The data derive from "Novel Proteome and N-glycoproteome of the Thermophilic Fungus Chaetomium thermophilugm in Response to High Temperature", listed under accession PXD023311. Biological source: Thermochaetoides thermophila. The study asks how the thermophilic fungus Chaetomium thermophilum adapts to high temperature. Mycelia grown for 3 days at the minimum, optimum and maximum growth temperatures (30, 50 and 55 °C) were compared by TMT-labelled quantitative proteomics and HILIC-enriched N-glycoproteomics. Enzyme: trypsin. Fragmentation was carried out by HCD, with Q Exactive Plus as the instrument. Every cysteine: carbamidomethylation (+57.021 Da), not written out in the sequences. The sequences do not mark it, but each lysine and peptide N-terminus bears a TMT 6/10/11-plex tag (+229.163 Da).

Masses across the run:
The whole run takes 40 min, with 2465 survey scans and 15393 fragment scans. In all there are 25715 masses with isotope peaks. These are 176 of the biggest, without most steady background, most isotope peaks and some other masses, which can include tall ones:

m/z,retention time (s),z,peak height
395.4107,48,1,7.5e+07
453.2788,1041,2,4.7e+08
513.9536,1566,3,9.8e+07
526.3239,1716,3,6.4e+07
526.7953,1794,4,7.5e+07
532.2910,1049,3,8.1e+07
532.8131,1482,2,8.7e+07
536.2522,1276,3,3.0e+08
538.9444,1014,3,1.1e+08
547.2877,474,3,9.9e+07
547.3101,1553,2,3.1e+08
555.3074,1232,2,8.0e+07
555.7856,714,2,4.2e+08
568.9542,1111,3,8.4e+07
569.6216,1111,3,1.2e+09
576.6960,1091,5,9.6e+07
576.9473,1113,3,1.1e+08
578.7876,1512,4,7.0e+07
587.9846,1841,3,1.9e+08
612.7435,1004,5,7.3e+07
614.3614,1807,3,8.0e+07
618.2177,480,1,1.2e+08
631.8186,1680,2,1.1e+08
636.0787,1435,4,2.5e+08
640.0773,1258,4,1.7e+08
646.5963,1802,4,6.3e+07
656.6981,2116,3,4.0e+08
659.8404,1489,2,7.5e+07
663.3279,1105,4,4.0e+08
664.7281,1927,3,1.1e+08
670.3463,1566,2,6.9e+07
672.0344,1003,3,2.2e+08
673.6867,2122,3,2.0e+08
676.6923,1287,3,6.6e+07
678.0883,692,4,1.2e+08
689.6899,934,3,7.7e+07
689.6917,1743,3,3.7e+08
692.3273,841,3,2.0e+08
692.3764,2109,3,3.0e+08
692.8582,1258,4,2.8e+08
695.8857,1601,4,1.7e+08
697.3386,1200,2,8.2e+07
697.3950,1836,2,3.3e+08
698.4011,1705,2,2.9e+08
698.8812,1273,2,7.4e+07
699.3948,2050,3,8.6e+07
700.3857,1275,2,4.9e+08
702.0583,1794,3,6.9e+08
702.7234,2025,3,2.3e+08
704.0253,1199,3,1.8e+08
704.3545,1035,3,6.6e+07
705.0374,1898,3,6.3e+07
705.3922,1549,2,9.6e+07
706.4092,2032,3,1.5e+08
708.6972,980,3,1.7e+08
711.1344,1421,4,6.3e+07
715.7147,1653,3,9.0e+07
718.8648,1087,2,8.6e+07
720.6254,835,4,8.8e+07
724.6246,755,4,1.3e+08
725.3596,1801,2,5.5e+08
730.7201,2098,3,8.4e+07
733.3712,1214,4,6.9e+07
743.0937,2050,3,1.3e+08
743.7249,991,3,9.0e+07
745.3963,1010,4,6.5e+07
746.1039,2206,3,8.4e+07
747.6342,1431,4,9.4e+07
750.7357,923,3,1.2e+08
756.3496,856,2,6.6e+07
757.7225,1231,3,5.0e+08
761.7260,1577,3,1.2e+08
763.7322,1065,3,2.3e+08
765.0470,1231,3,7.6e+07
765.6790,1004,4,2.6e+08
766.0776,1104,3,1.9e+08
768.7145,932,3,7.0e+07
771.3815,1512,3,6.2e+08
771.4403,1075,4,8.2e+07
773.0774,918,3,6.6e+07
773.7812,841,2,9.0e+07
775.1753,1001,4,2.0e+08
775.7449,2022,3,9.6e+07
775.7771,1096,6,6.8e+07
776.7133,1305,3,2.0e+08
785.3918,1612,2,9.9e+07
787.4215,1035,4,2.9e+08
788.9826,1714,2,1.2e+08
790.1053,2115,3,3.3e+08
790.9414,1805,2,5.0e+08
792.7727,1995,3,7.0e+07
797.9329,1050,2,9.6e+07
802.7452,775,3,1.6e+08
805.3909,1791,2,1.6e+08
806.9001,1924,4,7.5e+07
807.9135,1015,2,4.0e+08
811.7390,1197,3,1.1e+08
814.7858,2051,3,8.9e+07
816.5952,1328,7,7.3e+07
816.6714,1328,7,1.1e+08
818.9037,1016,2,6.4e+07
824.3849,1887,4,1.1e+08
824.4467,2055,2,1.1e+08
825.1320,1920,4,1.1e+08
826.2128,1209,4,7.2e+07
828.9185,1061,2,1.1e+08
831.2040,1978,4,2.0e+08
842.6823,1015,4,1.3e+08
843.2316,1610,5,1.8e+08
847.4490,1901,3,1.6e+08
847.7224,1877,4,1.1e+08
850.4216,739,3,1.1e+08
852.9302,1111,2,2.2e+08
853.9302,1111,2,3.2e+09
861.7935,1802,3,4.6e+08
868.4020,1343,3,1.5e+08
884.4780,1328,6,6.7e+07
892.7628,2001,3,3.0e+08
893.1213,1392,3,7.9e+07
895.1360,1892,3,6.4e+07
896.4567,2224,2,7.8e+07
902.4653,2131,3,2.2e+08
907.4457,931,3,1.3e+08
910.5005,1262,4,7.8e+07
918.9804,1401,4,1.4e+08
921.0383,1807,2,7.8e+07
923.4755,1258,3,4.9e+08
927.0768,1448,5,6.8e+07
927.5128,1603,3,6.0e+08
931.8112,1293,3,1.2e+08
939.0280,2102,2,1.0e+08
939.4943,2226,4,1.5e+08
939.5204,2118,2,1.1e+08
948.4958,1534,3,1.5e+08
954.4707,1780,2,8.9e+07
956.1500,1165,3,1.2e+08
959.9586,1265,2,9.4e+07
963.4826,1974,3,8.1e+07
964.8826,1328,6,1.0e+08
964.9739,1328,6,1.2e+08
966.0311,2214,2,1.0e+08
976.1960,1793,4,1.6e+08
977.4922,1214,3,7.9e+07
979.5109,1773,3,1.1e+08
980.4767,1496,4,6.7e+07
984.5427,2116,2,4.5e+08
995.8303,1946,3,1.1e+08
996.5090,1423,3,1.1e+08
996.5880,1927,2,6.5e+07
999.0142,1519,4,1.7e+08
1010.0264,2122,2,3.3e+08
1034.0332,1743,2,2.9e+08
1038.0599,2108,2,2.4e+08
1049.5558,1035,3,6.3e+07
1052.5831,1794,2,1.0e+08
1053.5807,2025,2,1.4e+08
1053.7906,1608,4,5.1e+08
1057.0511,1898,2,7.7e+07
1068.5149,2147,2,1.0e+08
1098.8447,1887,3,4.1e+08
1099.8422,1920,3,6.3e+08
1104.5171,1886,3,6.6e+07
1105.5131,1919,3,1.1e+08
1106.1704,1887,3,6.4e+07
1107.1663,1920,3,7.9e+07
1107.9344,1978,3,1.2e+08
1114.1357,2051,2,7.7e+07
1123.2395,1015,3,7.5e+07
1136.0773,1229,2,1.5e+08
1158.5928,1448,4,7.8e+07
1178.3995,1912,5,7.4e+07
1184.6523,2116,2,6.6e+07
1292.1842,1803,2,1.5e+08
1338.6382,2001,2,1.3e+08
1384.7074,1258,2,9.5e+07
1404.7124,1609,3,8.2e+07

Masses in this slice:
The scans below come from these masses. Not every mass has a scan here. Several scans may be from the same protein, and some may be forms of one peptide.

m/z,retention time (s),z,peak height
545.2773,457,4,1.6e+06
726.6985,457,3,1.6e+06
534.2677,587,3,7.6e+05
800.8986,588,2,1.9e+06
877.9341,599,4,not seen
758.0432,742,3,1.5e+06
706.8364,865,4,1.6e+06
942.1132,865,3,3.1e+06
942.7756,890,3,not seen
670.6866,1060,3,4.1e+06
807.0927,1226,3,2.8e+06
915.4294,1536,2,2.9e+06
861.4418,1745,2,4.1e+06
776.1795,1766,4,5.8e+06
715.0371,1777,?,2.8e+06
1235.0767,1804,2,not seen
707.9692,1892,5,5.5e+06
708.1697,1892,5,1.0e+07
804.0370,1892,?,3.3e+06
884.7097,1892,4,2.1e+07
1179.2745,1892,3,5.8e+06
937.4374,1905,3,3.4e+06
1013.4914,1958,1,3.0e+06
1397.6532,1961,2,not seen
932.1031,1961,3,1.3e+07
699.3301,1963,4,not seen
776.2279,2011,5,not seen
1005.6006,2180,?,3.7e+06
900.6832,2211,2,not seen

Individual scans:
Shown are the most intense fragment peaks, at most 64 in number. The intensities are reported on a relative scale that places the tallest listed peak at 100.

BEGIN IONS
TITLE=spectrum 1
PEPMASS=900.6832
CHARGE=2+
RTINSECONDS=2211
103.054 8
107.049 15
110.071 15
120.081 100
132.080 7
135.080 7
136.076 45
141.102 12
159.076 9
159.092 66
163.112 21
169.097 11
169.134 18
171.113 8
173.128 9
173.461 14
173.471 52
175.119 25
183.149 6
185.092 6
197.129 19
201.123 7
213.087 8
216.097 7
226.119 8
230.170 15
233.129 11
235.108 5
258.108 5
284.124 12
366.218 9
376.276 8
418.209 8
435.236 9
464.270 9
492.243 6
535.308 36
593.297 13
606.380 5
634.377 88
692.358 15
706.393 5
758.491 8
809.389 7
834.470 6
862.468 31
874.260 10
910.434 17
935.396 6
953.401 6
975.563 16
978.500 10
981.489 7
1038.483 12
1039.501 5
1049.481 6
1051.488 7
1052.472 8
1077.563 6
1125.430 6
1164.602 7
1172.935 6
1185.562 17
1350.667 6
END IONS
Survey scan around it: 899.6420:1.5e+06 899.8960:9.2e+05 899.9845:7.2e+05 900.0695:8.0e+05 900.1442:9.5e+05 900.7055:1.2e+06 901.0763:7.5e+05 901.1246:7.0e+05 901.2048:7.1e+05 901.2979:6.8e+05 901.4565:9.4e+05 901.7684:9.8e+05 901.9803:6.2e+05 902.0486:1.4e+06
Sequences that fit: unassigned

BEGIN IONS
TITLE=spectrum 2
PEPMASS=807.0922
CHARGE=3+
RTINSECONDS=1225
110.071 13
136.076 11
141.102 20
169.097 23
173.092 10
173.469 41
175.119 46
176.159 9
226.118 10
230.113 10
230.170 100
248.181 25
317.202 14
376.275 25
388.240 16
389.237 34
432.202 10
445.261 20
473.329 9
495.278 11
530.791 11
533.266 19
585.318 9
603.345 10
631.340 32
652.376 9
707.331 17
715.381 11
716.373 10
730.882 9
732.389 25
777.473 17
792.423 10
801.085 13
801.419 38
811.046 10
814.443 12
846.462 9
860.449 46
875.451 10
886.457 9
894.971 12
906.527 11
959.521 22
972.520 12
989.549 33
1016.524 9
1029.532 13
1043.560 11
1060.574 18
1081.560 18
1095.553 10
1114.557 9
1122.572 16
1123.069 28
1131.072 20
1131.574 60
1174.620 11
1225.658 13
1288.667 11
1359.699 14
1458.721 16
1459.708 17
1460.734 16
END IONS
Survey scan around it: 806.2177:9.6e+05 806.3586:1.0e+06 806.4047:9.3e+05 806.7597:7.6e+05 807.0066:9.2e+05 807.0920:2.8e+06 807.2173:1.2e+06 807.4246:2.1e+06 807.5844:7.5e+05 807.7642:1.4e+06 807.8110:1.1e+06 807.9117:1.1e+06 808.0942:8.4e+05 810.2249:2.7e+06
Sequences that fit:
  SVASPAGTGTATTAAIDIPM[+15.9949]SPR with an M+2 precursor (weak, 40%)
Source protein: Autophagy-related protein 13 (CTHT_0042310, G0SAH5, Chaetomium thermophilum), if the peptide is right
Peak annotations: 175.12 [y1+] | 230.17 [whole tag] | 317.20 [b1+] | 652.38 [y6-CH4SO+] | 716.37 [y6+] | 730.88 [y14++] | 1288.67 [y12+] | 1359.70 [y13+] | 1460.73 [y14+]

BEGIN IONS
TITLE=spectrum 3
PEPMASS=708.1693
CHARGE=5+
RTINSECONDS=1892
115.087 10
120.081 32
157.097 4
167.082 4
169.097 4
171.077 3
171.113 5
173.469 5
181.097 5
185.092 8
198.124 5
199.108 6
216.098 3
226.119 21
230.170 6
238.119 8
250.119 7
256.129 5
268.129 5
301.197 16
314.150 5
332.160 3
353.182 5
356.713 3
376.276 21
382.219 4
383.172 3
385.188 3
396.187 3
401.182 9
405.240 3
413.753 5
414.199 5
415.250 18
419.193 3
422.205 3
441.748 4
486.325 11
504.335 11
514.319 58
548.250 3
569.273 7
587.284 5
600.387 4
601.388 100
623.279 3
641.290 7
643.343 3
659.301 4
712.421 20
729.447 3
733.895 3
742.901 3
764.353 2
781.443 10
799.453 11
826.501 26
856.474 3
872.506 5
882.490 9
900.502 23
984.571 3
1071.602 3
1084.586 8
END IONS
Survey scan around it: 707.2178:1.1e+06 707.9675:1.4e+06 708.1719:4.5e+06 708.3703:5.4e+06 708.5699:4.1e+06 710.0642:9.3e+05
Sequences that fit:
  GQVPTSTPSPASFPSFSFPTSQSGTPQPQK with an M+1 precursor (strong, 90%)
Source protein: Putative ADP-ribosylation factor-binding protein (CTHT_0017470, G0S2J7, Chaetomium thermophilum)
Peak annotations: 120.08 [Imm-F] | 157.10 [internal-PS-CO] | 167.08 [internal-PS-H2O] | 169.10 [internal-PA] | 171.11 [internal-PT-CO] | 181.10 [internal-PT-H2O] | 185.09 [internal-PS] | 198.12 [internal-PQ-CO] | 199.11 [internal-PT] | 216.10 [internal-SQ] | 226.12 [internal-PQ] | 230.17 [whole tag] | 238.12 [internal-SPA-H2O] | 256.13 [internal-SPA] | 301.20 [y3++] | 314.15 [internal-SFP-H2O] | 332.16 [internal-SFP] | 353.18 [internal-PSPA] | 356.71 [y4-NH3++] | 376.28 [y1+] | 405.24 [y5-NH3++] | 413.75 [y5++] | 414.20 [internal-PTSQ] | 415.25 [b2+] | 419.19 [internal-SFPS] | 486.33 [a3+] | 504.34 [y2+] | 514.32 [b3+] | 587.28 [internal-PSPASF] | 601.39 [y3+] | 712.42 [b5+] | 729.45 [y4+] | 733.90 [y12-H2O++] | 742.90 [y12++] | 781.44 [b6-H2O+] | 799.45 [b6+] | 826.50 [y5+] | 872.51 [a7+] | 882.49 [b7-H2O+] | 900.50 [b7+] | 984.57 [y7+] | 1071.60 [y8+] | 1084.59 [b9+]

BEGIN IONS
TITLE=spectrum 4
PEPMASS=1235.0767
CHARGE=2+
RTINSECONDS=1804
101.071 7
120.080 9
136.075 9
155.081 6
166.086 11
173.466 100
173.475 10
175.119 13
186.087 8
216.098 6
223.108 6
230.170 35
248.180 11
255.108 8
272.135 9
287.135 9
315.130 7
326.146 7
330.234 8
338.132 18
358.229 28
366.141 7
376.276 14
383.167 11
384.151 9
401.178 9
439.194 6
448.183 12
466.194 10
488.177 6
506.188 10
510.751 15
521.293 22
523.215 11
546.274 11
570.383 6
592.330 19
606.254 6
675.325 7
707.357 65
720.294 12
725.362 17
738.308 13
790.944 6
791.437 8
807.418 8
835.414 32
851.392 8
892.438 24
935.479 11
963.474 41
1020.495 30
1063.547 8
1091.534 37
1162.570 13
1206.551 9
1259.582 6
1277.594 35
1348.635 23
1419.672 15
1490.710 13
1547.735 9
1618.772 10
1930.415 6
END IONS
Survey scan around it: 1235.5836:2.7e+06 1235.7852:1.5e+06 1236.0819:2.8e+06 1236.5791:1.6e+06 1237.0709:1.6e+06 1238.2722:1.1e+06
Sequences that fit:
  QYADQGAGAADAAAGAIGGTGQN[+0.9840]GF (very strong, 98%)
Source protein: DNA-directed RNA polymerase RBP11-like dimerisation domain-containing protein (CTHT_0061440, G0SFB3, Chaetomium thermophilum)
Peak annotations: 101.07 [Imm-Q] | 120.08 [Imm-F] | 136.08 [Imm-Y] | 166.09 [y1+] | 186.09 [internal-QG] | 216.10 [internal-GGT] | 223.11 [y2+] | 230.17 [whole tag] | 287.14 [internal-TGQ] | 315.13 [internal-ADQ] | 330.23 [a1+] | 338.13 [y3+] | 358.23 [b1+] | 448.18 [y4-H2O+] | 466.19 [y4+] | 506.19 [y5-NH3+] | 521.29 [b2+] | 523.22 [y5+] | 592.33 [b3+] | 606.25 [y6-H2O+] | 707.36 [b4+] | 720.29 [y8-H2O+] | 738.31 [y8+] | 807.42 [a5+] | 835.41 [b5+] | 851.39 [y9+] | 892.44 [b6+] | 935.48 [a7+] | 963.47 [b7+] | 1020.50 [b8+] | 1091.53 [b9+] | 1162.57 [b10+] | 1259.58 [b11-H2O+] | 1277.59 [b11+] | 1348.64 [b12+] | 1419.67 [b13+] | 1490.71 [b14+] | 1547.74 [b15+] | 1618.77 [b16+]

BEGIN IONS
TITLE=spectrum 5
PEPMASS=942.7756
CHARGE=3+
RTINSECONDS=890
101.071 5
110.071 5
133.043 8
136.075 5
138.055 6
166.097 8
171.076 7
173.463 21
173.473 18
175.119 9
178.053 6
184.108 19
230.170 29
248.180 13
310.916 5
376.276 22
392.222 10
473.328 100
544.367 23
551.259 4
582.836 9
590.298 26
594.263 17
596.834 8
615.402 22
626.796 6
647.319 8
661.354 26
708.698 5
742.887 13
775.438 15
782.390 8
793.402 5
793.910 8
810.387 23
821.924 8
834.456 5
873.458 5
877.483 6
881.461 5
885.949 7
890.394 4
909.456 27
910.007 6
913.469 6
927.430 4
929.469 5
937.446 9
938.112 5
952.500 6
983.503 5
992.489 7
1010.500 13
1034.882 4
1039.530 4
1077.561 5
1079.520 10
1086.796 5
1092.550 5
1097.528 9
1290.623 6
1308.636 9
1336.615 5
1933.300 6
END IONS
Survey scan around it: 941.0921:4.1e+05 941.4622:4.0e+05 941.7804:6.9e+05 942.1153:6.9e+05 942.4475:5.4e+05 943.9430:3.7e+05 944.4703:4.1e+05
Sequences that fit:
  KESSSSQEYTGQVCSN[+0.9840]CGTTR with an M+1 precursor (moderate, 75%)
  KESSSSQEYTGQVCSNCGTTR with an M+2 precursor (very weak, 10%)
Source protein: Putative transcription factor (CTHT_0034490, G0S6D1, Chaetomium thermophilum)
Peak annotations (top candidate): 101.07 [Imm-Q] | 133.04 [Imm-C(cam)] | 136.08 [Imm-Y] | 175.12 [y1+] | 230.17 [whole tag] | 594.26 [y5+] | 596.83 [b7++] | 661.35 [b8++] | 742.89 [b9++] | 793.40 [b10++] | 793.91 [b10++ M+1] | 821.92 [b11++] | 885.95 [b12++]

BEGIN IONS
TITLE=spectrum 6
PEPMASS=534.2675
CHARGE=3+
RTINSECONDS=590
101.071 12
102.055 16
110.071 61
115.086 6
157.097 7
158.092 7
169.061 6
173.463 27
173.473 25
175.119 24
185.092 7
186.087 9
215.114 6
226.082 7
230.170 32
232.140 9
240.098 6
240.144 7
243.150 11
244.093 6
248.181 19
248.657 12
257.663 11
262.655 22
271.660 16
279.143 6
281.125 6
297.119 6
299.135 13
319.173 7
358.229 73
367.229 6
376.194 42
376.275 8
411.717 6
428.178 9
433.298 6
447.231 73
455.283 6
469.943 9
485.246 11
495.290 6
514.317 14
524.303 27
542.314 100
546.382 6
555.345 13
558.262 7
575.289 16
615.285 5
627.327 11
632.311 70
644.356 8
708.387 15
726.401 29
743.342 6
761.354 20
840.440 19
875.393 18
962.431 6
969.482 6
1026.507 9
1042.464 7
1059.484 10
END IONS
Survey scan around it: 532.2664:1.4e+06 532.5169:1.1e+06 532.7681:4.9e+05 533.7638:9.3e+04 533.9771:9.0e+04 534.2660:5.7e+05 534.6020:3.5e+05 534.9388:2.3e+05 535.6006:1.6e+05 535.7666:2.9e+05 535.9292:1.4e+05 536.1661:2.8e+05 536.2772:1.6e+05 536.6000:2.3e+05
Sequences that fit:
  QPSPSNEGQAGSGR (very strong, 99%)
Source protein: Autophagy-related protein 13 (CTHT_0042310, G0SAH5, Chaetomium thermophilum)
Peak annotations: 101.07 [Imm-Q] | 102.06 [Imm-E] | 157.10 [internal-PS-CO] | 158.09 [y1-NH3+] | 175.12 [y1+] | 185.09 [internal-PS] | 186.09 [internal-GQ] | 215.11 [y2-NH3+] | 226.08 [internal-NE-H2O] | 230.17 [whole tag] | 232.14 [y2+] | 244.09 [internal-NE] | 279.14 [y6-H2O++] | 281.13 [internal-PSN-H2O] | 299.14 [internal-PSN] | 319.17 [y3+] | 358.23 [b1+] | 376.19 [y4+] | 428.18 [internal-PSNE] | 447.23 [y5+] | 455.28 [b2+] | 514.32 [a3+] | 524.30 [b3-H2O+] | 542.31 [b3+] | 558.26 [y6-NH3+] | 575.29 [y6+] | 615.29 [y7-NH3+] | 632.31 [y7+] | 708.39 [b5-H2O+] | 726.40 [b5+] | 743.34 [y8-H2O+] | 761.35 [y8+] | 840.44 [b6+] | 875.39 [y9+] | 962.43 [y10+] | 969.48 [b7+] | 1026.51 [b8+] | 1042.46 [y11-NH3+] | 1059.48 [y11+]

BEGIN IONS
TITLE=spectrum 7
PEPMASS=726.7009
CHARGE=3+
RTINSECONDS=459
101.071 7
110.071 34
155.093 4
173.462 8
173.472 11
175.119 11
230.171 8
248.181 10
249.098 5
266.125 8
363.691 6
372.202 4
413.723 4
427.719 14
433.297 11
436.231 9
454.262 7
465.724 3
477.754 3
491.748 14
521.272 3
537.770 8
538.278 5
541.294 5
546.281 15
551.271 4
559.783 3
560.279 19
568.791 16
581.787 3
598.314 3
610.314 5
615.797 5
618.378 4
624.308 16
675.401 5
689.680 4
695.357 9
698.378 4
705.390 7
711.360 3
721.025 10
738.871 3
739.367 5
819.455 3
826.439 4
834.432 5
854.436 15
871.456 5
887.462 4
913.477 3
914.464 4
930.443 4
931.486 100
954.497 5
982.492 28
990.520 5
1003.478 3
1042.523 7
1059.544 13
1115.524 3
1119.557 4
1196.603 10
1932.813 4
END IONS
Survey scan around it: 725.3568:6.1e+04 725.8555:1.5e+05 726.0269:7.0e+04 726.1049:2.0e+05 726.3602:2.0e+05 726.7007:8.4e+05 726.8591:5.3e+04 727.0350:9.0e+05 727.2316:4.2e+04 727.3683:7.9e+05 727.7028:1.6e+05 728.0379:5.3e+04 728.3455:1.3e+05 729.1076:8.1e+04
Sequences that fit:
  SHSGQQQHQPEQTTTVR (very strong, 99%)
Source protein: Sacsin/Nov domain-containing protein (CTHT_0067550, G0SGU0, Chaetomium thermophilum)
Peak annotations: 101.07 [Imm-Q] | 110.07 [Imm-H] | 175.12 [y1+] | 230.17 [whole tag] | 266.13 [internal-QH] | 363.69 [b5++] | 427.72 [b6++] | 454.26 [b2+] | 491.75 [b7++] | 521.27 [y9-H2O++] | 541.29 [b3+] | 551.27 [b8-H2O++] | 560.28 [b8++] | 598.31 [b4+] | 615.80 [b9-NH3++] | 624.31 [b9++] | 705.39 [y6+] | 721.03 [precursor-NH3+++] | 826.44 [a6+] | 834.43 [y7+] | 854.44 [b6+] | 913.48 [y8-H2O+] | 914.46 [y8-NH3+] | 931.49 [y8+] | 954.50 [a7+] | 982.49 [b7+] | 1042.52 [y9-NH3+] | 1059.54 [y9+] | 1119.56 [b8+] | 1196.60 [y10+]

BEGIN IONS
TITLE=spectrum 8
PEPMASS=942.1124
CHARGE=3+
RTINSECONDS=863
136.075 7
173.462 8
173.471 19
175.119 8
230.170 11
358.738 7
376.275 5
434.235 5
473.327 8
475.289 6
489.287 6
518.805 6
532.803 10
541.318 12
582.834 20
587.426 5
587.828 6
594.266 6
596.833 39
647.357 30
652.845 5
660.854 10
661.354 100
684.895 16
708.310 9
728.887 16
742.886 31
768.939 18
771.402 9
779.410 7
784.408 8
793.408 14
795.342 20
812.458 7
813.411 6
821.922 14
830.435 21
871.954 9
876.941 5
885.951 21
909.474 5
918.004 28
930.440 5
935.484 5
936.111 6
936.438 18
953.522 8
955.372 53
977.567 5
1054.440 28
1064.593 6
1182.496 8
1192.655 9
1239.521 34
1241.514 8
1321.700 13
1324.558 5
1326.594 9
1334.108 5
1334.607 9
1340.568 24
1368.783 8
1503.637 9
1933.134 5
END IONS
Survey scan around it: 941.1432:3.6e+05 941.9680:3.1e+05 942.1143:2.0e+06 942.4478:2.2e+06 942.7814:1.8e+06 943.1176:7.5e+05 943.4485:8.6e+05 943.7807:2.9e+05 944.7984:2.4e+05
Sequences that fit:
  KESSSSQEYTGQVCSNCGTTR (very strong, 99%)
Source protein: Putative transcription factor (CTHT_0034490, G0S6D1, Chaetomium thermophilum)
Peak annotations: 136.08 [Imm-Y] | 175.12 [y1+] | 230.17 [whole tag] | 358.74 [b2++] | 434.24 [y4+] | 489.29 [b5++] | 532.80 [b6++] | 587.43 [b1+] | 587.83 [b7-H2O++] | 594.27 [y5+] | 596.83 [b7++] | 652.85 [b8-NH3++] | 661.35 [b8++] | 708.31 [y6+] | 742.89 [b9++] | 784.41 [b10-H2O++] | 793.41 [b10++] | 795.34 [y7+] | 813.41 [b11-NH3++] | 821.92 [b11++] | 876.94 [b12-H2O++] | 885.95 [b12++] | 935.48 [b13++] | 936.11 [precursor-H2O+++] | 936.44 [precursor-NH3+++] | 955.37 [y8+] | 977.57 [b5+] | 1054.44 [y9+] | 1064.59 [b6+] | 1182.50 [y10+] | 1192.66 [b7+] | 1239.52 [y11+] | 1321.70 [b8+] | 1340.57 [y12+] | 1503.64 [y13+]

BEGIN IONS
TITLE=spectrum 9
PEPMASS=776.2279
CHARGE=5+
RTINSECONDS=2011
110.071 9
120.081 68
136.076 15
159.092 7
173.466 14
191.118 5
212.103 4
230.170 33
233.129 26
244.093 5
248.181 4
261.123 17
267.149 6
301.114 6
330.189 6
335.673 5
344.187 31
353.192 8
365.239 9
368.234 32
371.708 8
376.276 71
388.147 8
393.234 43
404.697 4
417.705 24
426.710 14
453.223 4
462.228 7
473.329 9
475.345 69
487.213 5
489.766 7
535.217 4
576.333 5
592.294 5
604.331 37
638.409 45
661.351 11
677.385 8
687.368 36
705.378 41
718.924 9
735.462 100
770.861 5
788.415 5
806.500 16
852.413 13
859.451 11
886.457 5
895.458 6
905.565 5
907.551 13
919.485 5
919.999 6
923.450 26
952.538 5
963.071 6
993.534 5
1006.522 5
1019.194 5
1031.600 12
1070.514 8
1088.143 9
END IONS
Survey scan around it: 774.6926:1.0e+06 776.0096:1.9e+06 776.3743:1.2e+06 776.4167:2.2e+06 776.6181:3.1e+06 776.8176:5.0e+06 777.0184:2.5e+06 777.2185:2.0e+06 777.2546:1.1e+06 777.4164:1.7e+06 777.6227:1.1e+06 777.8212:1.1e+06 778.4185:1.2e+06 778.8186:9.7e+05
Sequences that fit:
  YPNTM[+15.9949]AFFSGNEVIHDLKNTTLTAPYVK with an M+2 precursor (moderate, 75%)
  YPNTM[+15.9949]AFFSGN[+0.9840]EVIHDLKNTTLTAPYVK with an M+1 precursor (very weak, 5%)
  YPNTM[+15.9949]AFFSGNEVIHDLKN[+0.9840]TTLTAPYVK with an M+1 precursor (very weak, 5%)
Source protein: 1,3-beta-glucanosyltransferase (CTHT_0035460, G0S6S8, Chaetomium thermophilum)
Peak annotations (top candidate): 110.07 [Imm-H] | 120.08 [Imm-F] | 136.08 [Imm-Y] | 212.10 [internal-PN] | 230.17 [whole tag] | 233.13 [internal-PY-CO] | 244.09 [internal-NE] | 261.12 [internal-PY] | 301.11 [internal-GNE] | 365.24 [a1+] | 368.23 [y4++] | 376.28 [y1+] | 388.15 [internal-SGNE] | 393.23 [b1+] | 475.35 [y2+] | 576.33 [a3+] | 604.33 [b3+] | 638.41 [y3+] | 677.39 [a4+] | 687.37 [b4-H2O+] | 705.38 [b4+] | 735.46 [y4+] | 788.42 [b5-CH4SO+] | 806.50 [y5+] | 852.41 [b5+] | 859.45 [b6-CH4SO+] | 895.46 [a6+] | 907.55 [y6+] | 923.45 [b6+] | 1006.52 [b7-CH4SO+] | 1070.51 [b7+]

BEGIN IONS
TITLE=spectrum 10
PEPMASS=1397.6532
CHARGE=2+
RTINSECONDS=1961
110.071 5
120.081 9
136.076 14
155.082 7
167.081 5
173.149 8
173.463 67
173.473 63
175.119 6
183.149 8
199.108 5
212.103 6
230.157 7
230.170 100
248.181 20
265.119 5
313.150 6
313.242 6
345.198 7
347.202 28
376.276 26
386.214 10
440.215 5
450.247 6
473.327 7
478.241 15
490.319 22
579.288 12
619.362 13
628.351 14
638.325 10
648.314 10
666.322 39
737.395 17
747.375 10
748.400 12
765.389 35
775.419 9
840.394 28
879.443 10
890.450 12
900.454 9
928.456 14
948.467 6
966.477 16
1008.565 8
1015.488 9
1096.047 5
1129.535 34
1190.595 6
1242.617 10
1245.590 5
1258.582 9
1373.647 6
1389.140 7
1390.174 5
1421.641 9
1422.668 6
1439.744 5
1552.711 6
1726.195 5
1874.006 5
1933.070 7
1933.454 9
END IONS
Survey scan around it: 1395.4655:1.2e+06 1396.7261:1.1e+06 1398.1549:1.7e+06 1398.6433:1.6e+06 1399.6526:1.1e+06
Sequences that fit:
  N[+0.9840]MTSVYSGGLMYEYSMEENK with an M+2 precursor (strong, 90%)
Source protein: 1,3-beta-glucanosyltransferase (CTHT_0035460, G0S6S8, Chaetomium thermophilum)
Peak annotations: 136.08 [Imm-Y] | 230.17 [whole tag] | 345.20 [b1+] | 376.28 [y1+] | 490.32 [y2+] | 619.36 [y3+] | 748.40 [y4+] | 879.44 [y5+] | 948.47 [y6-H2O+] | 966.48 [y6+] | 1129.54 [y7+] | 1258.58 [y8+] | 1421.64 [y9+]

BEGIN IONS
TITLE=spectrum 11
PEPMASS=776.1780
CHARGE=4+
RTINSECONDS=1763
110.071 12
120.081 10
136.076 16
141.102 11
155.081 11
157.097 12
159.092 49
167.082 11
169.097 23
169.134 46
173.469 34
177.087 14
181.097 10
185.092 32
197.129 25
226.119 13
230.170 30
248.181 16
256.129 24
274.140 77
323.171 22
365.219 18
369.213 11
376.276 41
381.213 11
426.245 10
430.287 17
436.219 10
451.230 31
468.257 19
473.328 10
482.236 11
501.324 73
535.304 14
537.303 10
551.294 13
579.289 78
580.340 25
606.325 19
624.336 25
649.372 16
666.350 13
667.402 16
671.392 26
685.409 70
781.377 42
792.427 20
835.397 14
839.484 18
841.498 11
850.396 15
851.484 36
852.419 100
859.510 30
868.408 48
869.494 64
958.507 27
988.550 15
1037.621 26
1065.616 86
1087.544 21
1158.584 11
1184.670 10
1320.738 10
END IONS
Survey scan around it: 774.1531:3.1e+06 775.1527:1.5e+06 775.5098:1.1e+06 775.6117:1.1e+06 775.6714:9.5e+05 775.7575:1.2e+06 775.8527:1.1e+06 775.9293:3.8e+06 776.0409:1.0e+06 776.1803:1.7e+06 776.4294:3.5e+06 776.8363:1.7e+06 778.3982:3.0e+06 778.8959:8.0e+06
Sequences that fit:
  TVAPSPSPVPGTPTVAPAPVPVPPQQQPSA with an M+1 precursor (strong, 90%)
Source protein: Uncharacterized protein (CTHT_0016300, G0S281, Chaetomium thermophilum)
Peak annotations: 177.09 [y2+] | 230.17 [whole tag] | 256.13 [y3-H2O+] | 274.14 [y3+] | 323.17 [internal-PPQ] | 365.22 [internal-PAPV] | 369.21 [internal-PTVA] | 381.21 [internal-PSPV] | 430.29 [b2+] | 451.23 [internal-PPQQ] | 473.33 [a3+] | 482.24 [internal-PQQQ] | 501.32 [b3+] | 537.30 [internal-PTVAPA] | 579.29 [internal-PPQQQ] | 667.40 [b5-H2O+] | 685.41 [b5+] | 835.40 [y8-NH3+] | 841.50 [a7+] | 851.48 [b7-H2O+] | 852.42 [y8+] | 869.49 [b7+] | 1037.62 [a9+] | 1065.62 [b9+] | 1320.74 [b12+]

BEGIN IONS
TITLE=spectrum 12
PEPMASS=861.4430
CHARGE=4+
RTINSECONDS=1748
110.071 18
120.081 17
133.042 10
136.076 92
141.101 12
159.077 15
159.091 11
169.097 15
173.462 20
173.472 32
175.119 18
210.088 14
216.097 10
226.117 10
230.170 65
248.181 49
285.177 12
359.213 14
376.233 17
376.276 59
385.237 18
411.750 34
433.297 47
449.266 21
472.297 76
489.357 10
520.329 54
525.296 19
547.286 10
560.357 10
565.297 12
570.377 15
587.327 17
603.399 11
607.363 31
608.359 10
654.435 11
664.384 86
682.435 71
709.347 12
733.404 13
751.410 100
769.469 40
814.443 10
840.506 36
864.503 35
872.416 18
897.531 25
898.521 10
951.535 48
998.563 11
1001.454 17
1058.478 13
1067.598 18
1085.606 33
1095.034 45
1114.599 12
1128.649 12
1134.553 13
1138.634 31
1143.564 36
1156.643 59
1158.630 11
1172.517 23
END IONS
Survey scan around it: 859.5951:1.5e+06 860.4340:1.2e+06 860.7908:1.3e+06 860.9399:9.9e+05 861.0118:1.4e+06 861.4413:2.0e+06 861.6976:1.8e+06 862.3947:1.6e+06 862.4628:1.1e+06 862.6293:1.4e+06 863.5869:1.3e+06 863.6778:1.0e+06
Sequences that fit:
  EIPISAGTSAPPPSSVSGYEGNYSLSGSSGK with an M+1 precursor (very strong, 98%)
Source protein: Uncharacterized protein (CTHT_0050330, G0SD06, Chaetomium thermophilum)
Peak annotations: 136.08 [Imm-Y] | 141.10 [internal-AP-CO] | 159.08 [internal-SA] | 169.10 [internal-AP] | 216.10 [internal-SAG] | 230.17 [whole tag] | 359.21 [b1+] | 376.28 [y1+] | 433.30 [y2+] | 472.30 [b2+] | 520.33 [y3+] | 565.30 [internal-PPPSSV] | 607.36 [y4+] | 654.44 [a4+] | 664.38 [y5+] | 682.44 [b4+] | 733.40 [y6-H2O+] | 751.41 [y6+] | 769.47 [b5+] | 840.51 [b6+] | 864.50 [y7+] | 897.53 [b7+] | 951.54 [y8+] | 998.56 [b8+] | 1067.60 [b9-H2O+] | 1085.61 [b9+] | 1095.03 [y20++] | 1114.60 [y9+] | 1128.65 [a10+] | 1134.55 [y21-H2O++] | 1138.63 [b10-H2O+] | 1143.56 [y21++] | 1156.64 [b10+]

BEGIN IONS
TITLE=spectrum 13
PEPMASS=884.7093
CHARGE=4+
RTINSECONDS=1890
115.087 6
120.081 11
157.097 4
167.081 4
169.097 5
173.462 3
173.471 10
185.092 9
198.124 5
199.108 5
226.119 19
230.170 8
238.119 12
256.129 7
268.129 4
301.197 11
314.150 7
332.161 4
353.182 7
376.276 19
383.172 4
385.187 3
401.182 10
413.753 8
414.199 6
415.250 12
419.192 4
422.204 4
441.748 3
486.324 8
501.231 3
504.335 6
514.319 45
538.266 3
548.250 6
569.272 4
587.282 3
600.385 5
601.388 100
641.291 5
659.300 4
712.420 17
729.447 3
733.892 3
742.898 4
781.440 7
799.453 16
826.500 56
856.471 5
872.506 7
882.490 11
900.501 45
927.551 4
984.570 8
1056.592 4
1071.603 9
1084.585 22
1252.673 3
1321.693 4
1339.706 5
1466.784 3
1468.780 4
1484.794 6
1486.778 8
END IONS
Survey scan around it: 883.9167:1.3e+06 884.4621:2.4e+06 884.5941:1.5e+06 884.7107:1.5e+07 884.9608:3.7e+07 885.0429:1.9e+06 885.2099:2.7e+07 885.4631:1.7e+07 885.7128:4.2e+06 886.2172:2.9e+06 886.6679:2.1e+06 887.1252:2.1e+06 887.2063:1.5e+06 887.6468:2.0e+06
Sequences that fit:
  GQVPTSTPSPASFPSFSFPTSQSGTPQPQK (very strong, 99%)
Source protein: Putative ADP-ribosylation factor-binding protein (CTHT_0017470, G0S2J7, Chaetomium thermophilum)
Peak annotations: 120.08 [Imm-F] | 157.10 [internal-PS-CO] | 167.08 [internal-PS-H2O] | 169.10 [internal-PA] | 185.09 [internal-PS] | 198.12 [internal-PQ-CO] | 199.11 [internal-PT] | 226.12 [internal-PQ] | 230.17 [whole tag] | 238.12 [internal-SPA-H2O] | 256.13 [internal-SPA] | 301.20 [y3++] | 314.15 [internal-SFP-H2O] | 332.16 [internal-SFP] | 353.18 [internal-PSPA] | 376.28 [y1+] | 413.75 [y5++] | 414.20 [internal-PTSQ] | 415.25 [b2+] | 419.19 [internal-SFPS] | 486.32 [a3+] | 501.23 [internal-PTSQS] | 504.34 [y2+] | 514.32 [b3+] | 587.28 [internal-PSPASF] | 601.39 [y3+] | 712.42 [b5+] | 729.45 [y4+] | 733.89 [y12-H2O++] | 742.90 [y12++] | 781.44 [b6-H2O+] | 799.45 [b6+] | 826.50 [y5+] | 872.51 [a7+] | 882.49 [b7-H2O+] | 900.50 [b7+] | 927.55 [y6+] | 984.57 [y7+] | 1056.59 [a9+] | 1071.60 [y8+] | 1084.59 [b9+] | 1252.67 [b11+] | 1321.69 [b12-H2O+] | 1339.71 [b12+] | 1466.78 [y12-H2O+] | 1484.79 [y12+] | 1486.78 [b13+]

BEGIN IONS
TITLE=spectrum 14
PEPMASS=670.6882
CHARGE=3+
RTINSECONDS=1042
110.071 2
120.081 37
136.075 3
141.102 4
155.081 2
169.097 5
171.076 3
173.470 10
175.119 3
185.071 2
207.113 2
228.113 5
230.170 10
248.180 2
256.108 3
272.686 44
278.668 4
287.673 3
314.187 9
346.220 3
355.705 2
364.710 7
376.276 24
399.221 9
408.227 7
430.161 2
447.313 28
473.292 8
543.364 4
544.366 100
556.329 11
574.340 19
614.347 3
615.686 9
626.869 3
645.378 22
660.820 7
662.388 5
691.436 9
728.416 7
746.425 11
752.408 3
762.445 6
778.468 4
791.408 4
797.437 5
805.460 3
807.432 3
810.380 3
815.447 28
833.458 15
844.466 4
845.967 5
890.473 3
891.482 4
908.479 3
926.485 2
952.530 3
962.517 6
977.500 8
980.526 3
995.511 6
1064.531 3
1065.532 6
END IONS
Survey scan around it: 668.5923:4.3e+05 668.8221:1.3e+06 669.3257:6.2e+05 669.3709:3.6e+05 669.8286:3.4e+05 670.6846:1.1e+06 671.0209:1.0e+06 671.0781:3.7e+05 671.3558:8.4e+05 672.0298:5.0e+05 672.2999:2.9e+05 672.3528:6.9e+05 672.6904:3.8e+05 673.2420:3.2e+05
Sequences that fit:
  QQQQQQQHTAVSGRR with an M+1 precursor (very weak, 20%)
  QQQQQQQ[+0.9840]HTAVSGRR (very weak, 10%)
  QQQQQQ[+0.9840]QHTAVSGRR (very weak, 5%)
Source protein: BTB domain-containing protein (CTHT_0067120, G0SGP8, Chaetomium thermophilum), if the peptide is right
Peak annotations (top candidate): 110.07 [Imm-H] | 175.12 [y1+] | 230.17 [whole tag] | 278.67 [y5-H2O++] | 287.67 [y5++] | 314.19 [y6-H2O++] | 364.71 [y7-H2O++] | 556.33 [y5-H2O+] | 574.34 [y5+] | 614.35 [b3+] | 645.38 [y6+] | 728.42 [y7-H2O+] | 746.43 [y7+]

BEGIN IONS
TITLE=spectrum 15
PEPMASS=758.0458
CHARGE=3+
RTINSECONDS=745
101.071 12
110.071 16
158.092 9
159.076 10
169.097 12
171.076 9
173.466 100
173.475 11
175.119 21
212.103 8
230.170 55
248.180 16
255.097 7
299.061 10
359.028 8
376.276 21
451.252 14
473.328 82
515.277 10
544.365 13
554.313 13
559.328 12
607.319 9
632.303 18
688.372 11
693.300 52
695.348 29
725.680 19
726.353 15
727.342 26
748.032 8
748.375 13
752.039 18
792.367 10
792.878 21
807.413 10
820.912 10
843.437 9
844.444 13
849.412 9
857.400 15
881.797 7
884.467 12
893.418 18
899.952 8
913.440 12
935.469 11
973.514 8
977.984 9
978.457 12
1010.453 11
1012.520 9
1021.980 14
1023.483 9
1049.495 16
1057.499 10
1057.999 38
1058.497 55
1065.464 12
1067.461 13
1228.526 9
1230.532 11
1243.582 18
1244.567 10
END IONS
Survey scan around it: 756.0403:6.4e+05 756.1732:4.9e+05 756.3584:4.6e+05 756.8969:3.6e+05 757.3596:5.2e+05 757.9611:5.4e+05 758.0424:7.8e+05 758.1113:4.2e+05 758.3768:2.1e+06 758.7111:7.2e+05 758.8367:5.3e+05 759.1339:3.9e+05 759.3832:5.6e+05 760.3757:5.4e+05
Sequences that fit:
  SLEEGRQPSPSNEGQAGSGR (very strong, 99%)
Source protein: Autophagy-related protein 13 (CTHT_0042310, G0SAH5, Chaetomium thermophilum)
Peak annotations: 101.07 [Imm-Q] | 158.09 [y1-NH3+] | 175.12 [y1+] | 230.17 [whole tag] | 451.25 [b6++] | 515.28 [b7++] | 559.33 [b3+] | 607.32 [b9++] | 632.30 [y7+] | 688.37 [b4+] | 752.04 [precursor-H2O+++] | 792.88 [y16++] | 820.91 [b13++] | 849.41 [b14++] | 857.40 [y17++] | 884.47 [b6-NH3+] | 913.44 [b15++] | 978.46 [y19++] | 1012.52 [b7-NH3+] | 1049.50 [b19++] | 1243.58 [y13+]

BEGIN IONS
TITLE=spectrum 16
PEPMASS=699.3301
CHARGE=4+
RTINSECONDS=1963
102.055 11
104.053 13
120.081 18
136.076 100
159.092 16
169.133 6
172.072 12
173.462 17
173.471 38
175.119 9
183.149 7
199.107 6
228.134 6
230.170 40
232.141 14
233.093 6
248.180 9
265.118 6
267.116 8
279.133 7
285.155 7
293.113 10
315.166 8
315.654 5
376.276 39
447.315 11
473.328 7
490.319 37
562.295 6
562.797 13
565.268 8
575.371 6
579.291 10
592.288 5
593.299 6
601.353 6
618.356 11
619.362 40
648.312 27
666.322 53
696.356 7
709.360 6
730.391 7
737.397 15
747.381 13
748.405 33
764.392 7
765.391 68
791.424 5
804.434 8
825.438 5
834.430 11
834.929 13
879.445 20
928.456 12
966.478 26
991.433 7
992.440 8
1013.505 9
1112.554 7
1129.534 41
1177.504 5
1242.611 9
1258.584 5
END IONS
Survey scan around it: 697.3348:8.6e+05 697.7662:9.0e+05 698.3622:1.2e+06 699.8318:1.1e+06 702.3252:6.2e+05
Sequences that fit:
  N[+0.9840]MTSVYSGGLMYEYSMEENK with an M+2 precursor (moderate, 65%)
  NMTSVYSGGLMYEYSMEENK with an M+3 precursor (very weak, 25%)
Source protein: 1,3-beta-glucanosyltransferase (CTHT_0035460, G0S6S8, Chaetomium thermophilum)
Peak annotations (top candidate): 102.06 [Imm-E] | 104.05 [Imm-M] | 136.08 [Imm-Y] | 228.13 [internal-GGL] | 230.17 [whole tag] | 315.17 [internal-SGGL] | 376.28 [y1+] | 490.32 [y2+] | 565.27 [y7++] | 601.35 [y3-H2O+] | 619.36 [y3+] | 730.39 [y4-H2O+] | 748.41 [y4+] | 879.45 [y5+] | 966.48 [y6+] | 1129.53 [y7+] | 1258.58 [y8+]

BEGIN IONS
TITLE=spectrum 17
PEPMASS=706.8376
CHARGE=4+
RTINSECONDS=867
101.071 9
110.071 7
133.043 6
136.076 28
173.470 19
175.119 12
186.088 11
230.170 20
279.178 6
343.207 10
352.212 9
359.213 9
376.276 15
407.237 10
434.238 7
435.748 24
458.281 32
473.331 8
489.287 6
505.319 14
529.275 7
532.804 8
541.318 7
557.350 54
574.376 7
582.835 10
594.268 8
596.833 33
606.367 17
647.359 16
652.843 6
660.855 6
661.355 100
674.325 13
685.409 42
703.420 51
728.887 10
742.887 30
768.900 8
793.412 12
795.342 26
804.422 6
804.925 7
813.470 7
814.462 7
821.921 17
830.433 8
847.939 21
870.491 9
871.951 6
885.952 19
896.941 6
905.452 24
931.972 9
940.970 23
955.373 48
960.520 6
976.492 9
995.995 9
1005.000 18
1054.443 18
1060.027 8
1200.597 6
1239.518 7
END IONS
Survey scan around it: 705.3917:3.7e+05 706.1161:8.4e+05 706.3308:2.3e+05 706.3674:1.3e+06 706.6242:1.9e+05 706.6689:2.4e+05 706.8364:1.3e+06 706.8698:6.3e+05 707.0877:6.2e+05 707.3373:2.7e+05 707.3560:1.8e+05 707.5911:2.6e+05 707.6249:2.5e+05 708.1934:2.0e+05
Same neutral mass as scan 8, at another charge and at about the same time. Recurring here: that scan's b12++, y1+, y4+, y5+, y7+, y8+, y9+ and y11+.
Sequences that fit:
  KESSSSQEYTGQVCSNCGTTR (very strong, 99%)
Source protein: Putative transcription factor (CTHT_0034490, G0S6D1, Chaetomium thermophilum)
Peak annotations: 101.07 [Imm-Q] | 133.04 [Imm-C(cam)] | 136.08 [Imm-Y] | 175.12 [y1+] | 230.17 [whole tag] | 434.24 [y4+] | 489.29 [b5++] | 532.80 [b6++] | 594.27 [y5+] | 596.83 [b7++] | 652.84 [b8-NH3++] | 661.36 [b8++] | 742.89 [b9++] | 793.41 [b10++] | 795.34 [y7+] | 821.92 [b11++] | 885.95 [b12++] | 955.37 [y8+] | 1054.44 [y9+] | 1239.52 [y11+]

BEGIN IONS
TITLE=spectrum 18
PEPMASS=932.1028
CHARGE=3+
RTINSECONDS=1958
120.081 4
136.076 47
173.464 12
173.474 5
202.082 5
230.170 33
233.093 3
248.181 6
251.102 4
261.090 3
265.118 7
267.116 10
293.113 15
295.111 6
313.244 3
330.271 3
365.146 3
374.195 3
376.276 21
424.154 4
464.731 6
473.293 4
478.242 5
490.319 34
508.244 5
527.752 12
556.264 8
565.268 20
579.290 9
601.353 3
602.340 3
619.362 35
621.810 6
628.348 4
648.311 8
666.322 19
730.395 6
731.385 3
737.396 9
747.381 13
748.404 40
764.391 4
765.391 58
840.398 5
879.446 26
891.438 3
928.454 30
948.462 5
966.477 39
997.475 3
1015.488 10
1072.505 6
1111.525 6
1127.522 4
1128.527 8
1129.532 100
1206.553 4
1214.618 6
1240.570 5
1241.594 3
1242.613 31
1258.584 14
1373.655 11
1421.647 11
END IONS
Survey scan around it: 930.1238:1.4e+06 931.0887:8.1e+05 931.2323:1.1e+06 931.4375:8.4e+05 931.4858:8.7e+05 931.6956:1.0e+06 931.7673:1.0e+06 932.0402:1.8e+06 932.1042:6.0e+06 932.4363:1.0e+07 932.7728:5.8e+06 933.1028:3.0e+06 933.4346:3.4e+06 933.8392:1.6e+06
Sequences that fit:
  N[+0.9840]MTSVYSGGLMYEYSMEENK with an M+2 precursor (strong, 90%)
Source protein: 1,3-beta-glucanosyltransferase (CTHT_0035460, G0S6S8, Chaetomium thermophilum)
Peak annotations: 136.08 [Imm-Y] | 202.08 [internal-SGG] | 230.17 [whole tag] | 233.09 [internal-YS-H2O] | 251.10 [internal-YS] | 261.09 [internal-ME] | 265.12 [internal-YE-CO] | 267.12 [internal-MY-CO] | 293.11 [internal-YE] | 295.11 [internal-MY] | 365.15 [internal-YSGG] | 376.28 [y1+] | 424.15 [internal-MYE] | 473.29 [y2-NH3+] | 490.32 [y2+] | 556.26 [y7-H2O++] | 565.27 [y7++] | 601.35 [y3-H2O+] | 602.34 [y3-NH3+] | 619.36 [y3+] | 730.40 [y4-H2O+] | 748.40 [y4+] | 879.45 [y5+] | 948.46 [y6-H2O+] | 966.48 [y6+] | 1111.53 [y7-H2O+] | 1127.52 [b9+] | 1128.53 [b9+ M+1] | 1129.53 [y7+] | 1240.57 [y8-H2O+] | 1258.58 [y8+] | 1421.65 [y9+]

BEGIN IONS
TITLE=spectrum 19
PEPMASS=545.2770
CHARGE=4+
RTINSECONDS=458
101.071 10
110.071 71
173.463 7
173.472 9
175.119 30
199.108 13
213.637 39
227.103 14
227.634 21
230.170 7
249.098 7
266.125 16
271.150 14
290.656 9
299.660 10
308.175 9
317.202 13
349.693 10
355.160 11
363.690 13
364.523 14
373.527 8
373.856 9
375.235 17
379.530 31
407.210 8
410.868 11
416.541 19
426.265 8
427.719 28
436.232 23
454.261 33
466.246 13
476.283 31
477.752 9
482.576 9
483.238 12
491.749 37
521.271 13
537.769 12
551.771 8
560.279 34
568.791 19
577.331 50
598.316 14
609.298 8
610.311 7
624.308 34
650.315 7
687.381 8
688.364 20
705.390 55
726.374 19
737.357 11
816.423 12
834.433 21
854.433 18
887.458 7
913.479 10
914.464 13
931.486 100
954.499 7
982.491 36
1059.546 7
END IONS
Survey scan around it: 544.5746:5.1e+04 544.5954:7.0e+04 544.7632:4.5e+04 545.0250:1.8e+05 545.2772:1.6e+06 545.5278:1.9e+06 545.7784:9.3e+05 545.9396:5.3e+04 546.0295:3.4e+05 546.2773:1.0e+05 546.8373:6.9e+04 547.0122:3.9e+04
Same neutral mass as scan 7, at another charge and at about the same time. The peaks in common include that scan's b7++, b8++, b9++, y1+, y6+, y7+, y8+ and y9+.
Sequences that fit:
  SHSGQQQHQPEQTTTVR (very strong, 99%)
Source protein: Sacsin/Nov domain-containing protein (CTHT_0067550, G0SGU0, Chaetomium thermophilum)
Peak annotations: 101.07 [Imm-Q] | 110.07 [Imm-H] | 175.12 [y1+] | 199.11 [internal-PE-CO] | 227.10 [internal-PE] | 227.63 [b2++] | 230.17 [whole tag] | 266.13 [internal-QH] | 271.15 [b3++] | 290.66 [b4-H2O++] | 299.66 [b4++] | 317.20 [b1+] | 355.16 [internal-QPE] | 363.69 [b5++] | 373.86 [b8+++] | 375.24 [y3+] | 416.54 [b9+++] | 426.27 [a2+] | 427.72 [b6++] | 454.26 [b2+] | 466.25 [y8++] | 476.28 [y4+] | 483.24 [b7-NH3++] | 491.75 [b7++] | 521.27 [y9-H2O++] | 551.77 [b8-NH3++] | 560.28 [b8++] | 577.33 [y5+] | 598.32 [b4+] | 624.31 [b9++] | 687.38 [y6-H2O+] | 688.36 [y6-NH3+] | 705.39 [y6+] | 726.37 [b5+] | 737.36 [b11++] | 816.42 [y7-H2O+] | 834.43 [y7+] | 854.43 [b6+] | 913.48 [y8-H2O+] | 914.46 [y8-NH3+] | 931.49 [y8+] | 954.50 [a7+] | 982.49 [b7+] | 1059.55 [y9+]

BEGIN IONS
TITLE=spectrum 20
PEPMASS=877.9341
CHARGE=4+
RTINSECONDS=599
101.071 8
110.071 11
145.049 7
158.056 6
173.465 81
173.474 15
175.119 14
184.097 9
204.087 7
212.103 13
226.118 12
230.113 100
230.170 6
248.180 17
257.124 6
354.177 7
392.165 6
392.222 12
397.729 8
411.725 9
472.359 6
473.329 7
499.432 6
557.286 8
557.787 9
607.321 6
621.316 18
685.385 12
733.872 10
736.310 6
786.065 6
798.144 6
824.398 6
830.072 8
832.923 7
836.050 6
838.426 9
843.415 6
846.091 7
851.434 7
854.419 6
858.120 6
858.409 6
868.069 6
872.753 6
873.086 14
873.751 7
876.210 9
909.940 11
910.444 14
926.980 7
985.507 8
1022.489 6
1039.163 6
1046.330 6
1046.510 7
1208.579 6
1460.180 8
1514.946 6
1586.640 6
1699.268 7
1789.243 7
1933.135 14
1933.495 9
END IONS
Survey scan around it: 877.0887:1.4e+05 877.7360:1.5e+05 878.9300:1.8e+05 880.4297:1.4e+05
Sequences that fit:
  AQQQHYQQPQPQPQQQQQQQQQQQHR (strong, 90%)
Source protein: Uncharacterized protein (CTHT_0047860, G0SAU9, Chaetomium thermophilum)
Peak annotations: 101.07 [Imm-Q] | 110.07 [Imm-H] | 175.12 [y1+] | 230.17 [whole tag] | 411.73 [b5++] | 557.29 [b7++] | 557.79 [b7++ M+1] | 621.32 [b8++] | 685.39 [b4+] | 733.87 [b10++] | 985.51 [b6+] | 1208.58 [y9+]

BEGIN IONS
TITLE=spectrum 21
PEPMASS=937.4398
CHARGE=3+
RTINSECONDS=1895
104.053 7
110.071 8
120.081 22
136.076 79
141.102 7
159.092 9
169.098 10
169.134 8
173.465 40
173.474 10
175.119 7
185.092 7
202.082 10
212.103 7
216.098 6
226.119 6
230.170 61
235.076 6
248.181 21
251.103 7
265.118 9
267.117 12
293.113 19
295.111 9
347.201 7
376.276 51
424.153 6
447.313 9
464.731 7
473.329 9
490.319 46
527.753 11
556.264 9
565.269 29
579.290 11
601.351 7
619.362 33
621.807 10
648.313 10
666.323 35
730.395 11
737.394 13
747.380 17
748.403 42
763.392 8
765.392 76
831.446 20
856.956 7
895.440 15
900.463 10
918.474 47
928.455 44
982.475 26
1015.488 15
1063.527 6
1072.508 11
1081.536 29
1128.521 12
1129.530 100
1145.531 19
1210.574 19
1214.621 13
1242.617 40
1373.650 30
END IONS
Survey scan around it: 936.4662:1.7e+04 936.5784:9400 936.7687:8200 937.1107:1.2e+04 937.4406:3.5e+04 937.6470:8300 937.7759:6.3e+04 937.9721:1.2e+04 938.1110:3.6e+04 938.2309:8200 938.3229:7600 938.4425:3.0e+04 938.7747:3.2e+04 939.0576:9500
Sequences that fit:
  N[+0.9840]MTSVYSGGLMYEYSM[+15.9949]EENK with an M+2 precursor (moderate, 65%)
  NMTSVYSGGLMYEYSM[+15.9949]EENK with an M+3 precursor (very weak, 25%)
Source protein: 1,3-beta-glucanosyltransferase (CTHT_0035460, G0S6S8, Chaetomium thermophilum)
Peak annotations (top candidate): 104.05 [Imm-M] | 136.08 [Imm-Y] | 202.08 [internal-SGG] | 230.17 [whole tag] | 376.28 [y1+] | 424.15 [internal-MYE] | 490.32 [y2+] | 601.35 [y3-H2O+] | 619.36 [y3+] | 730.40 [y4-H2O+] | 748.40 [y4+] | 763.39 [b5+] | 831.45 [y5-CH4SO+] | 895.44 [y5+] | 918.47 [y6-CH4SO+] | 982.48 [y6+] | 1081.54 [y7-CH4SO+] | 1145.53 [y7+] | 1210.57 [y8-CH4SO+] | 1373.65 [y9-CH4SO+]

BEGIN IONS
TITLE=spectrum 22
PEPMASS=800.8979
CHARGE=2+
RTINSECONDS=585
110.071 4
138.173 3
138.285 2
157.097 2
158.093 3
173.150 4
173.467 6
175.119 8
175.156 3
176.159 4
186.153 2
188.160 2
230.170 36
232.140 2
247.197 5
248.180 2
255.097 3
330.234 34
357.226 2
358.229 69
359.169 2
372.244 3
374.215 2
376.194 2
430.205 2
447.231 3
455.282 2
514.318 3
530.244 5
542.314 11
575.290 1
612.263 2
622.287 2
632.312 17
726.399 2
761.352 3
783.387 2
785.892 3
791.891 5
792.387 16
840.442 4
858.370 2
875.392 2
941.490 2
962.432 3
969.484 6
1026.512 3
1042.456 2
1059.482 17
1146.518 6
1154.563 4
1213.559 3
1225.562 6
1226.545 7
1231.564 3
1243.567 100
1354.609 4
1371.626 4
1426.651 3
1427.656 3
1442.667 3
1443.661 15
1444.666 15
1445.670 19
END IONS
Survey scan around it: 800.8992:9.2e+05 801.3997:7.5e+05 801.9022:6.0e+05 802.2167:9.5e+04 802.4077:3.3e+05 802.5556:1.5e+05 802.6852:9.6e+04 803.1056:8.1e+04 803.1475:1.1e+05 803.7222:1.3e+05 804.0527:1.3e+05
Same neutral mass as scan 6, in a different charge state and at about the same time. The peaks in common include scan 6's y4+, y5+, y6+, y7+, y8+, y9+, y10+ and y11+.
Sequences that fit:
  QPSPSNEGQAGSGR (very strong, 99%)
Source protein: Autophagy-related protein 13 (CTHT_0042310, G0SAH5, Chaetomium thermophilum)
Peak annotations: 158.09 [y1-NH3+] | 175.12 [y1+] | 230.17 [whole tag] | 232.14 [y2+] | 330.23 [a1+] | 358.23 [b1+] | 359.17 [y4-NH3+] | 376.19 [y4+] | 430.21 [y5-NH3+] | 447.23 [y5+] | 455.28 [b2+] | 514.32 [a3+] | 530.24 [y11++] | 542.31 [b3+] | 575.29 [y6+] | 612.26 [internal-PSPSNE] | 622.29 [y13++] | 632.31 [y7+] | 726.40 [b5+] | 761.35 [y8+] | 791.89 [precursor-H2O++] | 792.39 [precursor-NH3++] | 840.44 [b6+] | 858.37 [y9-NH3+] | 875.39 [y9+] | 941.49 [a7+] | 962.43 [y10+] | 969.48 [b7+] | 1026.51 [b8+] | 1042.46 [y11-NH3+] | 1059.48 [y11+] | 1146.52 [y12+] | 1154.56 [b9+] | 1225.56 [y13-H2O+] | 1226.55 [y13-NH3+] | 1243.57 [y13+]

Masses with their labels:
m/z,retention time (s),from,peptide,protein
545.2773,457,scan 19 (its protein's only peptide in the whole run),SHSGQQQHQPEQTTTVR,Sacsin/Nov domain-containing protein (G0SGU0) (rests on one peptide)
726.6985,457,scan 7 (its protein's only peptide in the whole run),SHSGQQQHQPEQTTTVR,Sacsin/Nov domain-containing protein (G0SGU0) (rests on one peptide)
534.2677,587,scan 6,QPSPSNEGQAGSGR,Autophagy-related protein 13 (G0SAH5)
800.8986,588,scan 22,QPSPSNEGQAGSGR,Autophagy-related protein 13 (G0SAH5)
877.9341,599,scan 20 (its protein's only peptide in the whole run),AQQQHYQQPQPQPQQQQQQQQQQQHR,Uncharacterized protein (G0SAU9) (rests on one peptide)
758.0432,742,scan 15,SLEEGRQPSPSNEGQAGSGR,Autophagy-related protein 13 (G0SAH5)
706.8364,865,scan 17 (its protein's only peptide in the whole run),KESSSSQEYTGQVCSNCGTTR,Putative transcription factor (G0S6D1) (rests on one peptide)
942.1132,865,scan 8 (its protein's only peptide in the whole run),KESSSSQEYTGQVCSNCGTTR,Putative transcription factor (G0S6D1) (rests on one peptide)
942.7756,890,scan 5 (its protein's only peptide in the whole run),KESSSSQEYTGQVCSN[+0.9840]CGTTR with an M+1 precursor (uncertain),Putative transcription factor (G0S6D1) (rests on one peptide)
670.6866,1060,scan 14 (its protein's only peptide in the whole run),QQQQQQQHTAVSGRR with an M+1 precursor (only a guess),"BTB domain-containing protein (G0SGP8), if the peptide is right (rests on one peptide)"
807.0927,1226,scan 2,SVASPAGTGTATTAAIDIPM[+15.9949]SPR with an M+2 precursor (only a guess),"Autophagy-related protein 13 (G0SAH5), if the peptide is right"
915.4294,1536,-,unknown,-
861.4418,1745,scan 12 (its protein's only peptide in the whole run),EIPISAGTSAPPPSSVSGYEGNYSLSGSSGK with an M+1 precursor,Uncharacterized protein (G0SD06) (rests on one peptide)
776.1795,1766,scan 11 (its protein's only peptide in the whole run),TVAPSPSPVPGTPTVAPAPVPVPPQQQPSA with an M+1 precursor,Uncharacterized protein (G0S281) (rests on one peptide)
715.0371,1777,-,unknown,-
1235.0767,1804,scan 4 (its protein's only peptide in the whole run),QYADQGAGAADAAAGAIGGTGQN[+0.9840]GF,DNA-directed RNA polymerase RBP11-like dimerisation domain-containing protein (G0SFB3) (rests on one peptide)
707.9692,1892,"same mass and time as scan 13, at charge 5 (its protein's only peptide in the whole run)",GQVPTSTPSPASFPSFSFPTSQSGTPQPQK,Putative ADP-ribosylation factor-binding protein (G0S2J7) (rests on one peptide)
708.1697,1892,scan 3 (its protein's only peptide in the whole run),GQVPTSTPSPASFPSFSFPTSQSGTPQPQK with an M+1 precursor,Putative ADP-ribosylation factor-binding protein (G0S2J7) (rests on one peptide)
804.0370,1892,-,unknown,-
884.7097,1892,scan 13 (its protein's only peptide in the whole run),GQVPTSTPSPASFPSFSFPTSQSGTPQPQK,Putative ADP-ribosylation factor-binding protein (G0S2J7) (rests on one peptide)
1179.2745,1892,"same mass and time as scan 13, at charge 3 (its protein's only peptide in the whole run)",GQVPTSTPSPASFPSFSFPTSQSGTPQPQK,Putative ADP-ribosylation factor-binding protein (G0S2J7) (rests on one peptide)
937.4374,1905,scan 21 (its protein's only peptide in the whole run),N[+0.9840]MTSVYSGGLMYEYSM[+15.9949]EENK with an M+2 precursor (uncertain),"1,3-beta-glucanosyltransferase (G0S6S8) (rests on one peptide)"
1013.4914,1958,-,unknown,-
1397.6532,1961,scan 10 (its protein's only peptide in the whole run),N[+0.9840]MTSVYSGGLMYEYSMEENK with an M+2 precursor,"1,3-beta-glucanosyltransferase (G0S6S8) (rests on one peptide)"
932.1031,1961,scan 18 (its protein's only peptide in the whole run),N[+0.9840]MTSVYSGGLMYEYSMEENK with an M+2 precursor,"1,3-beta-glucanosyltransferase (G0S6S8) (rests on one peptide)"
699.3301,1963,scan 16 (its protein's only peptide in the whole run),N[+0.9840]MTSVYSGGLMYEYSMEENK with an M+2 precursor (uncertain),"1,3-beta-glucanosyltransferase (G0S6S8) (rests on one peptide)"
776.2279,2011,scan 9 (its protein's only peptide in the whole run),YPNTM[+15.9949]AFFSGNEVIHDLKNTTLTAPYVK with an M+2 precursor (uncertain),"1,3-beta-glucanosyltransferase (G0S6S8) (rests on one peptide)"
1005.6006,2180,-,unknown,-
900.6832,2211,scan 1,unknown,-

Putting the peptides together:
- Scans 6, 15 and 22: 2 peptides of Autophagy-related protein 13 (CTHT_0042310, G0SAH5, Chaetomium thermophilum). These scans cover residues 900-919 of its 952 residues. Scan 2 may belong here too.
- Scans 9, 10, 16, 18 and 21: 2 peptides of 1,3-beta-glucanosyltransferase (CTHT_0035460, G0S6S8, Chaetomium thermophilum). These scans cover residues 152-179 and 284-303 of its 453 residues.